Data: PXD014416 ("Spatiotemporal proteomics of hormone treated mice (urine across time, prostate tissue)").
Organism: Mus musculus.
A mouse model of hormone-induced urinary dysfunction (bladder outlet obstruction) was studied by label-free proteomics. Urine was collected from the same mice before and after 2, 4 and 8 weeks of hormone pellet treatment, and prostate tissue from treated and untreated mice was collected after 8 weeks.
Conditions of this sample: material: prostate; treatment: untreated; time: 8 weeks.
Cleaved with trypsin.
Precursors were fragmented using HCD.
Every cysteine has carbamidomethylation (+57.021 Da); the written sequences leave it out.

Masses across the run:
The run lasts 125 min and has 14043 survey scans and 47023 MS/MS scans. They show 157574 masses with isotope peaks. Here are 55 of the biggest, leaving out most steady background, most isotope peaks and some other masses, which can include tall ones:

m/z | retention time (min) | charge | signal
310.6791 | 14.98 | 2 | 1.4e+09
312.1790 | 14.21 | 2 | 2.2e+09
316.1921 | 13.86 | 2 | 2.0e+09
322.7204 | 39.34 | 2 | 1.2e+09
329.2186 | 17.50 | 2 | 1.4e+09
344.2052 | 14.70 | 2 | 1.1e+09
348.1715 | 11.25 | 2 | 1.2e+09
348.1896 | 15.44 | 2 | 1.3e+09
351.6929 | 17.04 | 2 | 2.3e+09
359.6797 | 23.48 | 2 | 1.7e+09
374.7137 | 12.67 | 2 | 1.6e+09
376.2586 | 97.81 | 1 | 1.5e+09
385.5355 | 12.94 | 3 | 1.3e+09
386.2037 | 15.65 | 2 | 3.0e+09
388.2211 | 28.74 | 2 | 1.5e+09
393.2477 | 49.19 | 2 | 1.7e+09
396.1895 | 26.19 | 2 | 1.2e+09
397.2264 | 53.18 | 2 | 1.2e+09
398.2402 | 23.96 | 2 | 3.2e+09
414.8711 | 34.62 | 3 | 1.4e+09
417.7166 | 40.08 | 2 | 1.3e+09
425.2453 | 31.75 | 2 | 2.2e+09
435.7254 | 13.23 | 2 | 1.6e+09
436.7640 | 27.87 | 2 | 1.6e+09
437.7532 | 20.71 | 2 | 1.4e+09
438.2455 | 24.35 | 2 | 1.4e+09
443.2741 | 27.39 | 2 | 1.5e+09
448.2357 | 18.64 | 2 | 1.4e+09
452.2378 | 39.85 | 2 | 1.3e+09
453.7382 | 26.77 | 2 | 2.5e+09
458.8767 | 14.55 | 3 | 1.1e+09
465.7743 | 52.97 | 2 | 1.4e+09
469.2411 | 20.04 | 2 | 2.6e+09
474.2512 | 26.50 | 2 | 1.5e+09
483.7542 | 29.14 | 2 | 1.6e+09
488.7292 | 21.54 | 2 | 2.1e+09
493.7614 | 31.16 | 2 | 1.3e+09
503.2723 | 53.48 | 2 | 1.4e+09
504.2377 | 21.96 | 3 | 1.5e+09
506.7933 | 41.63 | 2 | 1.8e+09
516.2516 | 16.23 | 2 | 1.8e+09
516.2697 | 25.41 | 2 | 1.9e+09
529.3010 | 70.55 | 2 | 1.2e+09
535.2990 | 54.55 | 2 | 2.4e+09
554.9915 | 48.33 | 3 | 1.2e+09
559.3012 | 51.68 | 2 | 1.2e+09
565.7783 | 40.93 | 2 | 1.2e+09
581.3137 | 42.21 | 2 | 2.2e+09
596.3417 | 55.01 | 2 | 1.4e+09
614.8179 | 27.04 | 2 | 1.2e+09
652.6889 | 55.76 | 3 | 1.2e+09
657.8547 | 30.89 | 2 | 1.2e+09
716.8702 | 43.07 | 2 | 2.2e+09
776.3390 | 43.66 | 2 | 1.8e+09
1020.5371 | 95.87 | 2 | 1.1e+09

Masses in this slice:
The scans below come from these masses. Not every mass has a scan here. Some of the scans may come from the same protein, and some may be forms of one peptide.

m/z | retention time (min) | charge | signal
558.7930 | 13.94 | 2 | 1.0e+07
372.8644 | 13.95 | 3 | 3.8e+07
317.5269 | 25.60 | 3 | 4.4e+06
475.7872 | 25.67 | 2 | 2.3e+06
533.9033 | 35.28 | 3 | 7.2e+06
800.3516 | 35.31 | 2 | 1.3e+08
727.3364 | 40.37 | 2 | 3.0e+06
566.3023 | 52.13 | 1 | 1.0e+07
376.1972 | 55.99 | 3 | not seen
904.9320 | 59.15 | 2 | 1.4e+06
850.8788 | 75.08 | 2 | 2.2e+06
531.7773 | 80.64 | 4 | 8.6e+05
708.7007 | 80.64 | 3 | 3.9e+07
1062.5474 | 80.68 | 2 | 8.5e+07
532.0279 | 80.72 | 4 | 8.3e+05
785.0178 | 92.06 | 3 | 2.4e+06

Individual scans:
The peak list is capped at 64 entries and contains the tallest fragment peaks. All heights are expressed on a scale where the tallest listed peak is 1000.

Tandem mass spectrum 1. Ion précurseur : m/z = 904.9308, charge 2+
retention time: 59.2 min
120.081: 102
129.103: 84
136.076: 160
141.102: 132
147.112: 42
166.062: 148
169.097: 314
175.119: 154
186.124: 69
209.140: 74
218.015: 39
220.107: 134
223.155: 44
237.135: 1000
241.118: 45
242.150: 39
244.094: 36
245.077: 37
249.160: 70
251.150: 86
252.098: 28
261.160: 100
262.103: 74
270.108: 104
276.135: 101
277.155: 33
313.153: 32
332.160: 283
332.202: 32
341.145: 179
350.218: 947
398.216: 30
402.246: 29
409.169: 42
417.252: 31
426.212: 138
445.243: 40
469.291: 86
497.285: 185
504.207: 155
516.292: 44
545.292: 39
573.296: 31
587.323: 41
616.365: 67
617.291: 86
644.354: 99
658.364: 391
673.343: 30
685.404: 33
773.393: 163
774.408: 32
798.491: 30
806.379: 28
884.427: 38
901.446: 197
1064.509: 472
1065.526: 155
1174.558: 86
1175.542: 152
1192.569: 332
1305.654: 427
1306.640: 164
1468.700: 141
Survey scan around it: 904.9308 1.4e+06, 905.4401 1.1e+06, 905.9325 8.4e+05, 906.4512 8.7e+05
Labelled peaks: y9 at 1064.509 | y11 at 1305.654 | y6 at 658.364 | y10 at 1192.569 | int. PAY at 332.160 | y8 at 901.446 | b4 at 341.145 | y7 at 773.393 | immonium Y at 136.076 | b5 at 504.207 | y1 at 175.119 | y10-NH3 at 1175.542 | b3 at 270.108 | b6 at 617.291 | y10-H2O at 1174.558 | y4 at 516.292 | y5 at 587.323 | int. PAYL at 445.243 | y8-NH3 at 884.427 | a4 at 313.153 | y3 at 402.246 | b3-H2O at 252.098
Peptide candidates:
1. GDPAYLQYQDAANNLR, probability 99%
From: Protein disulfide-isomerase A4 (Pdia4, P08003)

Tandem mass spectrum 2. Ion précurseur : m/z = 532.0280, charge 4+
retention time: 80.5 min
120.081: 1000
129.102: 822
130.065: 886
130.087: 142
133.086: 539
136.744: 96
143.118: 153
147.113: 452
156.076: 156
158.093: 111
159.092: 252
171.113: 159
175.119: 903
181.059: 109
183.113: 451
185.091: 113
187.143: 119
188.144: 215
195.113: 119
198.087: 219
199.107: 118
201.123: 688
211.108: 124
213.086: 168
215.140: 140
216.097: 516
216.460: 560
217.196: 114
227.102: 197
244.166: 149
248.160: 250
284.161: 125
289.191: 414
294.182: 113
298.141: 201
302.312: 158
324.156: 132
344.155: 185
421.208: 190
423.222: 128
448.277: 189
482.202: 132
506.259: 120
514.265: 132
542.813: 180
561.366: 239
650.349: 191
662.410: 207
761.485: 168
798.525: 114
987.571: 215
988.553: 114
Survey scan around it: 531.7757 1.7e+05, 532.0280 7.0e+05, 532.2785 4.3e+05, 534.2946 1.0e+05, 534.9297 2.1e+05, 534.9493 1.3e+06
Labelled peaks: y1-H2O at 129.102 | a2 at 201.123 | y1 at 147.113 | immonium W at 159.092 | y2 at 248.160 | y5 at 561.366 | y9 at 987.571 | y6 at 662.410 | b3-H2O at 298.141 | int. PPPE at 421.208 | y4 at 448.277 | y10^2+ at 542.813 | y7 at 761.485 | y1-NH3 at 130.087 | int. PPE at 324.156 | int. PPEV at 423.222 | b2-H2O at 211.108
Peptide candidates:
1. EVSQPDWTPPPEVTLSLTK at M+1, probability 90%
From: Protein disulfide-isomerase A4 (Pdia4, P08003)

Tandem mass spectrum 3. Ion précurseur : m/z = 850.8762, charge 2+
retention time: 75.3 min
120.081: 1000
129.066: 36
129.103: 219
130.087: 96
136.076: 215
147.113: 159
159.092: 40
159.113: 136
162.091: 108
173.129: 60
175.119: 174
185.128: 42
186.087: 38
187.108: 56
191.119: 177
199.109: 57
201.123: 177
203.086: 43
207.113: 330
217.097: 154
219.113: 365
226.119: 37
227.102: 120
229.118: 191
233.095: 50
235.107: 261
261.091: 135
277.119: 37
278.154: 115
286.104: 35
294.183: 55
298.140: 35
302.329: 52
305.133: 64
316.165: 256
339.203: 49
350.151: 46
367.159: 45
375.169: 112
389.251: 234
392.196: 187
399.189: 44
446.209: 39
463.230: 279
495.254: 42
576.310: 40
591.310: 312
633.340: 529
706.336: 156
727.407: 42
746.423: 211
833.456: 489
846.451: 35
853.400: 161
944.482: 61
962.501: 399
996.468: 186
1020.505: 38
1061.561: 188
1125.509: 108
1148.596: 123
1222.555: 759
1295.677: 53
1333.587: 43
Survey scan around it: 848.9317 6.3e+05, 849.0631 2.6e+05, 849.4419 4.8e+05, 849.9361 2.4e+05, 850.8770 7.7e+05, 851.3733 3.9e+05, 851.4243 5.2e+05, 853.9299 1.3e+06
Labelled peaks: immonium F at 120.081 | y10 at 1222.555 | b2 at 219.113 | y5 at 591.310 | y3 at 389.251 | y8 at 996.468 | a2 at 191.119 | y1 at 175.119 | y7 at 853.400 | y6 at 706.336 | y9 at 1125.509 | b3 at 350.151 | y11-H2O at 1333.587
Peptide candidates:
1. FAMEPEE(me)FDSDTLR, probability 90%
From: Protein disulfide-isomerase A4 (Pdia4, P08003)

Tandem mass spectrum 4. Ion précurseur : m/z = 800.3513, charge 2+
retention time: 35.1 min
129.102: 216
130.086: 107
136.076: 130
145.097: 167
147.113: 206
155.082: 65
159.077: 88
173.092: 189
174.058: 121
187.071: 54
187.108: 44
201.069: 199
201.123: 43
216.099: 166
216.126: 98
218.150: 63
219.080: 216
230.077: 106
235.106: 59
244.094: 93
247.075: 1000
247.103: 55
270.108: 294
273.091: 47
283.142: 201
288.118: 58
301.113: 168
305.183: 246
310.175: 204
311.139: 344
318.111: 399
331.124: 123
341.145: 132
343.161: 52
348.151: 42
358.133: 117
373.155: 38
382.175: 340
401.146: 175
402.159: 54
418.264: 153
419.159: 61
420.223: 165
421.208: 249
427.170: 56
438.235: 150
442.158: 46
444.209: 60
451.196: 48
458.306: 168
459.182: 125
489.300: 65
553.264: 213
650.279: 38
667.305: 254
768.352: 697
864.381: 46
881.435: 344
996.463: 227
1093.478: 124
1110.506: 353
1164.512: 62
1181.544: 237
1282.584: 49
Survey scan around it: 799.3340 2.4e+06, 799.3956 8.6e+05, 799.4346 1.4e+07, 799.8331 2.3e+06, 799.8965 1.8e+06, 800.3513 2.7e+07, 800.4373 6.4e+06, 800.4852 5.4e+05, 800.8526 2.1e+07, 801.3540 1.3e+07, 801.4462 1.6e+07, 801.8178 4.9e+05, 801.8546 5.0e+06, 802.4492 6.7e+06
Labelled peaks: b2 at 247.075 | y6 at 768.352 | b3 at 318.111 | y9 at 1110.506 | y7 at 881.435 | int. DAT-H2O at 270.108 | y5 at 667.305 | y3-NH3 at 421.208 | y10 at 1181.544 | y8 at 996.463 | y1-H2O at 129.102 | a2 at 219.080 | y4 at 553.264 | y1 at 147.113 | y2 at 310.175 | int. AT at 173.092 | b4-H2O at 401.146 | int. AND at 301.113 | int. AT-CO at 145.097 | int. TN at 216.099 | y3-H2O at 420.223 | y3 at 438.235 | immonium Y at 136.076 | int. TNDQ at 459.182 | y9-NH3 at 1093.478 | int. TND at 331.124 | int. NDQ at 358.133 | y1-NH3 at 130.086 | int. ND at 230.077 | int. DQ at 244.094 | int. DA-CO at 159.077 | int. AT-H2O at 155.082 | y10-NH3 at 1164.512 | b4 at 419.159 | int. NDIT at 444.209 | int. DAT at 288.118 | int. TAND at 402.159 | int. DA at 187.071 | int. NDI at 343.161 | y11 at 1282.584 | y5-NH3 at 650.279
Peptide candidates:
1. MDATANDITNDQYK, probability 99%
From: Protein disulfide-isomerase A4 (Pdia4, P08003)

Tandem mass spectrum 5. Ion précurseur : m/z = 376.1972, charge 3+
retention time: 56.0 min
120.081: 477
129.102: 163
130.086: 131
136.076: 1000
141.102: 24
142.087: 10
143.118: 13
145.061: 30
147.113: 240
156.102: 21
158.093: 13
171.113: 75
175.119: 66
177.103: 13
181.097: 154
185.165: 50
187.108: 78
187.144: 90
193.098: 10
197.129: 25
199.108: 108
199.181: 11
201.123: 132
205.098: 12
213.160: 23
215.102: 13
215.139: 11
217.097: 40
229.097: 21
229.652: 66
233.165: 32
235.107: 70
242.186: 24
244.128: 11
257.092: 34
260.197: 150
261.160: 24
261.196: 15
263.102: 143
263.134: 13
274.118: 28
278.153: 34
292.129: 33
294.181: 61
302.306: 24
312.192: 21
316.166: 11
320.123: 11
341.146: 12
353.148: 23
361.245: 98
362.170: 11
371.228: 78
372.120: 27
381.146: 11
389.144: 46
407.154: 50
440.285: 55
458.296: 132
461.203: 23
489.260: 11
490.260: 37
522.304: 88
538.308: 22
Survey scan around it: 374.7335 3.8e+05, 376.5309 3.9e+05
Labelled peaks: immonium Y at 136.076 | immonium F at 120.081 | y1 at 147.113 | y1-H2O at 129.102 | int. PT-H2O at 181.097 | y2 at 260.197 | b2 at 263.102 | y4 at 458.296 | y1-NH3 at 130.086 | int. PT at 199.108 | y3 at 361.245 | int. TI-CO at 187.144 | int. VS at 187.108 | int. PT-CO at 171.113 | a2 at 235.107 | y4^2+ at 229.652 | int. PTI-H2O at 294.181 | y4-H2O at 440.285 | y9^2+ at 490.260 | int. SG at 145.061 | int. TI-H2O at 197.129 | y2-H2O at 242.186 | int. PTI at 312.192 | int. DV at 215.102 | int. TI at 215.139 | int. VSG at 244.128 | b3 at 362.170
Peptide candidates:
1. FDVSGYPTIK, probability 50%
2. FDVSGYPTLK, probability 50%
Leucine and isoleucine cannot be told apart here.
From: Protein disulfide-isomerase A4 (Pdia4, P08003)

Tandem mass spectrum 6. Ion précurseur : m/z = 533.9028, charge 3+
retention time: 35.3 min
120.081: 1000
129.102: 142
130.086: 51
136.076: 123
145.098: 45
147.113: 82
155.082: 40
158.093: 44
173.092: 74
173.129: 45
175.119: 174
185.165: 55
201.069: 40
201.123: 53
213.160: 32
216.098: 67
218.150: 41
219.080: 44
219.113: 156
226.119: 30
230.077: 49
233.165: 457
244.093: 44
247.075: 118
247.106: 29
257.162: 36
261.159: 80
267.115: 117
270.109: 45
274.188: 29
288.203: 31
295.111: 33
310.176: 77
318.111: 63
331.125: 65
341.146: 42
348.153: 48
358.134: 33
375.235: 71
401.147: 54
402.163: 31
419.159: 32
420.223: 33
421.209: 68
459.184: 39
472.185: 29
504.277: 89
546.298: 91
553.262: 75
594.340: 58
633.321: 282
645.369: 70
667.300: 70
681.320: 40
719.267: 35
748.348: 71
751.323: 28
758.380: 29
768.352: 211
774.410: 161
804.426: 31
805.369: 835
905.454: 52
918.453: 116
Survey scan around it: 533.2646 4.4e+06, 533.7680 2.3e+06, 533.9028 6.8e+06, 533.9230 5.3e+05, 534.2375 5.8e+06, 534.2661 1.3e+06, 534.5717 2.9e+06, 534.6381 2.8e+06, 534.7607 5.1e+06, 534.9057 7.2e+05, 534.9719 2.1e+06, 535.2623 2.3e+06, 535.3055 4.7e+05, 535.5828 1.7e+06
The same neutral mass as scan 4, at another charge and at about the same time. The peaks in common include that scan's b2, b3, b4, y1, y2, y4, y5 and y6.
Labelled peaks: y6 at 768.352 | y1-H2O at 129.102 | immonium Y at 136.076 | b2 at 247.075 | y1 at 147.113 | y2 at 310.176 | y4 at 553.262 | y5 at 667.300 | y3-NH3 at 421.209 | b3 at 318.111 | b4-H2O at 401.147 | y1-NH3 at 130.086 | a2 at 219.080 | b7 at 719.267 | y3-H2O at 420.223 | b4 at 419.159 | b5-H2O at 472.185 | y6-NH3 at 751.323
Peptide candidates:
1. MDATANDITNDQYK, probability 99%
From: Protein disulfide-isomerase A4 (Pdia4, P08003)

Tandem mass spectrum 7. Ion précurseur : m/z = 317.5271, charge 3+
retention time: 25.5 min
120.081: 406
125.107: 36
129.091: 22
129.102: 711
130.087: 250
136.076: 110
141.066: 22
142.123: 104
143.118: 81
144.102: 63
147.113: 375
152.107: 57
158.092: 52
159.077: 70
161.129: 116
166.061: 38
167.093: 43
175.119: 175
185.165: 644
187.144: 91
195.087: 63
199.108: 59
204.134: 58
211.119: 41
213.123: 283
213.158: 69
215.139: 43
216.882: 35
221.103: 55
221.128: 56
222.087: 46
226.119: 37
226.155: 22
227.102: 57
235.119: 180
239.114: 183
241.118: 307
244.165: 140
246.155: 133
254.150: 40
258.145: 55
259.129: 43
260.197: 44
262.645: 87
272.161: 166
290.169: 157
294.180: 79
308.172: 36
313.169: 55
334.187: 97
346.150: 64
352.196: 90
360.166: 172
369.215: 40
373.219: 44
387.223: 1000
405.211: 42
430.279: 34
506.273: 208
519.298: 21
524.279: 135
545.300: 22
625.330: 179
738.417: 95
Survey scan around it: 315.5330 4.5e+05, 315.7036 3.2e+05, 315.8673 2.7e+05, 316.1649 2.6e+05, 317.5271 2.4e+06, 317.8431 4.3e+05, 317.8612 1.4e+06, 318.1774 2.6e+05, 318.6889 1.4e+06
Labelled peaks: y3 at 387.223 | y1-H2O at 129.102 | a2 at 185.165 | y1 at 147.113 | int. PE(me) at 241.118 | int. PE(me)-CO at 213.123 | y1-NH3 at 130.087 | y4-H2O at 506.273 | int. TH at 239.114 | int. HP at 235.119 | y5 at 625.330 | y2-H2O at 272.161 | y2 at 290.169 | y4 at 524.279 | int. LTH-H2O at 334.187 | y6 at 738.417 | int. LT-CO at 187.144 | int. LTH at 352.196 | y4^2+ at 262.645 | b2 at 213.158 | y5^2+ at 313.169 | int. TH-H2O at 221.103 | int. LT at 215.139 | int. TH-CO at 211.119 | y3-H2O at 369.215
Peptide candidates:
1. LVLTHPE(me)K, probability 90%
From: Protein disulfide-isomerase A4 (Pdia4, P08003)

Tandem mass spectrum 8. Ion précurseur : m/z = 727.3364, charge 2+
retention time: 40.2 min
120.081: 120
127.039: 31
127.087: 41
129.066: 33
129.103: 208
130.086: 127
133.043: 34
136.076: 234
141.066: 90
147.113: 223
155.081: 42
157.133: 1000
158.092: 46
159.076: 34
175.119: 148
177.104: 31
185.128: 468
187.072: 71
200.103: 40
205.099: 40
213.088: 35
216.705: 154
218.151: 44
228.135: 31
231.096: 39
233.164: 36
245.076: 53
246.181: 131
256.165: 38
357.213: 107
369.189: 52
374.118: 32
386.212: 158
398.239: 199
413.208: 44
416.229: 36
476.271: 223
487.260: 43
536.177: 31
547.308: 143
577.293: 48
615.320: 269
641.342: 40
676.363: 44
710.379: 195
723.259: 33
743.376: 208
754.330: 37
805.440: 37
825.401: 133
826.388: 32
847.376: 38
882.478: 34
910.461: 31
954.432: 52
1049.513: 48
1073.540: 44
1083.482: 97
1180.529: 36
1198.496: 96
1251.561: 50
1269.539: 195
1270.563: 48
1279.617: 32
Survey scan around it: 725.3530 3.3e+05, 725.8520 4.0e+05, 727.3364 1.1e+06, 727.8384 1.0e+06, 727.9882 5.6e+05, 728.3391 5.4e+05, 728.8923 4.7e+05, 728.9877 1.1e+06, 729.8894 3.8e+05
Labelled peaks: a2 at 157.133 | b2 at 185.128 | immonium Y at 136.076 | y1 at 147.113 | y4 at 476.271 | y1-H2O at 129.103 | y11 at 1269.539 | y6 at 710.379 | y5 at 547.308 | y7 at 825.401 | y2 at 246.181 | y1-NH3 at 130.086 | y3-H2O at 357.213 | y9 at 1083.482 | y10 at 1198.496 | int. AD at 187.072 | int. DE at 245.076 | y8 at 954.432 | y7^2+ at 413.208 | int. TE at 231.096 | b3 at 256.165 | int. TE-H2O at 213.088 | int. AD-CO at 159.076 | int. DEE at 374.118
Peptide candidates:
1. AIADEEDYATEVK, probability 99%
From: Protein disulfide-isomerase A4 (Pdia4, P08003)

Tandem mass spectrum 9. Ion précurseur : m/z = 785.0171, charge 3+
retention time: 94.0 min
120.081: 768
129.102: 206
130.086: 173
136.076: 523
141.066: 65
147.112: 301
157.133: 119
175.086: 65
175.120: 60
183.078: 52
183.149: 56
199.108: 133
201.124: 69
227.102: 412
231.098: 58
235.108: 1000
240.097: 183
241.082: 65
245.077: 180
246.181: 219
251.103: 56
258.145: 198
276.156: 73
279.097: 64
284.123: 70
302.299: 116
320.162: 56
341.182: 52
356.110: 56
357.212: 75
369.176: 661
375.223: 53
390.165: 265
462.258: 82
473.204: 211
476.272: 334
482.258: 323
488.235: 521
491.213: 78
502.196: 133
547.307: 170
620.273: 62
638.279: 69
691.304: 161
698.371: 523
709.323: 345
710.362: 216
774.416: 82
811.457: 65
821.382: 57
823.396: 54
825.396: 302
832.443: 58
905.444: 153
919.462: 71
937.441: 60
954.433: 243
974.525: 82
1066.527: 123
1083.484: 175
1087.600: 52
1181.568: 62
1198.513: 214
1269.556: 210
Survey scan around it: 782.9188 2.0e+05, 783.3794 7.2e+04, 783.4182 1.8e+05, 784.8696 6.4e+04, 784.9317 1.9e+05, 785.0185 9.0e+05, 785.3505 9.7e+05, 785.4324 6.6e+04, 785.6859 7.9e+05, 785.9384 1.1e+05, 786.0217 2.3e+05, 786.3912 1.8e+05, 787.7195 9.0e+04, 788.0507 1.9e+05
Relative to scan 8, this peptide measures about 899.37 Da heavier. The peaks in common include that scan's y2, y4, y5, y7, y8, y9, y10 and y11.
Labelled peaks: a2 at 235.108 | immonium F at 120.081 | immonium Y at 136.076 | int. PE at 227.102 | int. PEYTFA at 709.323 | y4 at 476.272 | y7 at 825.396 | y1 at 147.112 | int. PEY at 390.165 | y8 at 954.433 | y2 at 246.181 | y10 at 1198.513 | y11 at 1269.556 | y1-H2O at 129.102 | int. DE at 245.077 | y9 at 1083.484 | y1-NH3 at 130.086 | y5 at 547.307 | int. PE-CO at 199.108 | int. PEYT at 491.213 | y3-H2O at 357.212 | int. PEYTF at 638.279 | int. DY at 279.097 | int. TE at 231.098 | int. TFA at 320.162 | int. DY-CO at 251.103 | y3 at 375.223
Peptide candidates:
1. DFPEYTFAIADEEDYATEVK, probability 99%
From: Protein disulfide-isomerase A4 (Pdia4, P08003)

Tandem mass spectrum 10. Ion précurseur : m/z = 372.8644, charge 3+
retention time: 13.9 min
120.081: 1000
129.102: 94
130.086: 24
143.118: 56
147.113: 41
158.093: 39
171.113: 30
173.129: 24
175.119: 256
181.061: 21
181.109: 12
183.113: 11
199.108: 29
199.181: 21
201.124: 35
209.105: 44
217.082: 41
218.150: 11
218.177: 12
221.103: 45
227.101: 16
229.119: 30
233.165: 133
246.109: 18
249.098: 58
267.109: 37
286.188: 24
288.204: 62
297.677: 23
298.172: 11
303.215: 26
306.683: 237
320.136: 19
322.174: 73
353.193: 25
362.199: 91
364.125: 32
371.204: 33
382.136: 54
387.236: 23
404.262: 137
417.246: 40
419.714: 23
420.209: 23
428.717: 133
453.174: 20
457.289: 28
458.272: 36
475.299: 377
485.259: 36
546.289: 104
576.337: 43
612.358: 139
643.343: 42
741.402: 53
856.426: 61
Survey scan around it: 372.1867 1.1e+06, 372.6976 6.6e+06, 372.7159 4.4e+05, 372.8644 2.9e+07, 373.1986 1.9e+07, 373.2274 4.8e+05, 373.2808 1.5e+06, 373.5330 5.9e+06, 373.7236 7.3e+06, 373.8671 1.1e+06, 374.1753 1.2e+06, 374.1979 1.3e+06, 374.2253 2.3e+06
Labelled peaks: immonium F at 120.081 | y4 at 475.299 | y1 at 175.119 | y5^2+ at 306.683 | y5 at 612.358 | y3 at 404.262 | a2 at 233.165 | y7^2+ at 428.717 | y6-H2O^2+ at 362.199 | y7 at 856.426 | int. EH-H2O at 249.098 | int. DEH at 382.136 | y6 at 741.402 | int. HA at 209.105 | y1-NH3 at 158.093 | int. EH at 267.109 | y4-NH3 at 458.272 | y8^2+ at 485.259 | int. ID-CO at 201.124 | y6^2+ at 371.204 | int. DEH-H2O at 364.125 | int. ID at 229.119 | y4-H2O at 457.289 | y2 at 303.215 | y2-NH3 at 286.188 | y7-H2O^2+ at 419.714 | y7-NH3^2+ at 420.209 | y3-NH3 at 387.236 | y5-H2O^2+ at 297.677 | int. DEHA at 453.174 | int. HA-CO at 181.109 | y5-NH3^2+ at 298.172
Peptide candidates:
1. FIDEHATKR, probability 99%
From: Protein disulfide-isomerase A4 (Pdia4, P08003)

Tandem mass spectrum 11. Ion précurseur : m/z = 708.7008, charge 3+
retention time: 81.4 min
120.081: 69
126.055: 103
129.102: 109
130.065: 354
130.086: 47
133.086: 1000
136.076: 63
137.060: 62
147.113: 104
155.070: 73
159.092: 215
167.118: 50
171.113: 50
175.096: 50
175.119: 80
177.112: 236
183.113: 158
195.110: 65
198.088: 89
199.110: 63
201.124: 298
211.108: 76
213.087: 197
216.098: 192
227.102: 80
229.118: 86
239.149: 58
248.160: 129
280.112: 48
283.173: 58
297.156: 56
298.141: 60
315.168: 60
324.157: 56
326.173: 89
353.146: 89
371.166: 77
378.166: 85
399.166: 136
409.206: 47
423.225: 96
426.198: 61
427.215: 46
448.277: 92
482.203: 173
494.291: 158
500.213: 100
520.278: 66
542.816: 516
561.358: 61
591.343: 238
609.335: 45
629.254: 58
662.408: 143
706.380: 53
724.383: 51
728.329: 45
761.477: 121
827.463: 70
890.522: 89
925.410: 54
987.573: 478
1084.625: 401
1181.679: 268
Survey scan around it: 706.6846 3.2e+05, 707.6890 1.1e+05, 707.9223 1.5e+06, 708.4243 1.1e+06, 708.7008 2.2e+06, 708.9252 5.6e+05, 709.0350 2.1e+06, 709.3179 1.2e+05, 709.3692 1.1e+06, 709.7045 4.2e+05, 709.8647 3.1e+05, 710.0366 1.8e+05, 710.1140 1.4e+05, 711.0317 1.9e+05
Labelled peaks: y10^2+ at 542.816 | y9 at 987.573 | y10 at 1084.625 | a2 at 201.124 | y11 at 1181.679 | y11^2+ at 591.343 | immonium W at 159.092 | int. PD at 213.087 | int. SQ at 216.098 | y9^2+ at 494.291 | y6 at 662.408 | int. PDW at 399.166 | y2 at 248.160 | y7 at 761.477 | y1-H2O at 129.102 | y1 at 147.113 | int. PDWT at 500.213 | int. PPEV at 423.225 | y4 at 448.277 | int. SQ-H2O at 198.088 | y8 at 890.522 | int. PEV at 326.173 | b2 at 229.118 | int. PE at 227.102 | b2-H2O at 211.108 | int. PPPEV at 520.278 | int. TP at 199.110 | b4-H2O at 426.198 | y5 at 561.358 | b3-H2O at 298.141 | int. VSQ at 315.168 | int. VSQ-H2O at 297.156 | int. PPE at 324.157 | b8-H2O at 925.410 | int. TP-CO at 171.113 | y1-NH3 at 130.086
Peptide candidates:
1. EVSQPDWTPPPEVTLSLTK, probability 99%
From: Protein disulfide-isomerase A4 (Pdia4, P08003)

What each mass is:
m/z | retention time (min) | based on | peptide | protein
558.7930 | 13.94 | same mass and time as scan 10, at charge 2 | FIDEHATKR | Pdia4
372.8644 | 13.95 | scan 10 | FIDEHATKR | Pdia4
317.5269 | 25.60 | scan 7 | LVLTHPE(me)K | Pdia4
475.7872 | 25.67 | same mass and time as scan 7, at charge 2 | LVLTHPE(me)K | Pdia4
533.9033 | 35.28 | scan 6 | MDATANDITNDQYK | Pdia4
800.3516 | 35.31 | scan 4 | MDATANDITNDQYK | Pdia4
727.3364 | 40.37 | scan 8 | AIADEEDYATEVK | Pdia4
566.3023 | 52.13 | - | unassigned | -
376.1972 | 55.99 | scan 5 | FDVSGYPTIK (I or L uncertain) | Pdia4
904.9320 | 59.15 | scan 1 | GDPAYLQYQDAANNLR | Pdia4
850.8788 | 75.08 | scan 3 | FAMEPEE(me)FDSDTLR | Pdia4
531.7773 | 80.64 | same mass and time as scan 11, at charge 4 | EVSQPDWTPPPEVTLSLTK | Pdia4
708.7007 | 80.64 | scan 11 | EVSQPDWTPPPEVTLSLTK | Pdia4
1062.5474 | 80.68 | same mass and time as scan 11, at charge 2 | EVSQPDWTPPPEVTLSLTK | Pdia4
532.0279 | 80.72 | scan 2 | EVSQPDWTPPPEVTLSLTK at M+1 | Pdia4
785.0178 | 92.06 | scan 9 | DFPEYTFAIADEEDYATEVK | Pdia4

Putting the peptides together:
- Scans 1, 2, 3, 4, 5, 6, 7, 8, 9, 10 and 11: 9 peptides of Protein disulfide-isomerase A4 (Pdia4, P08003). These scans cover residues 125-134, 159-177, 309-324, 348-355, 437-456, 479-492, 576-589 and 623-631 of its 638 residues.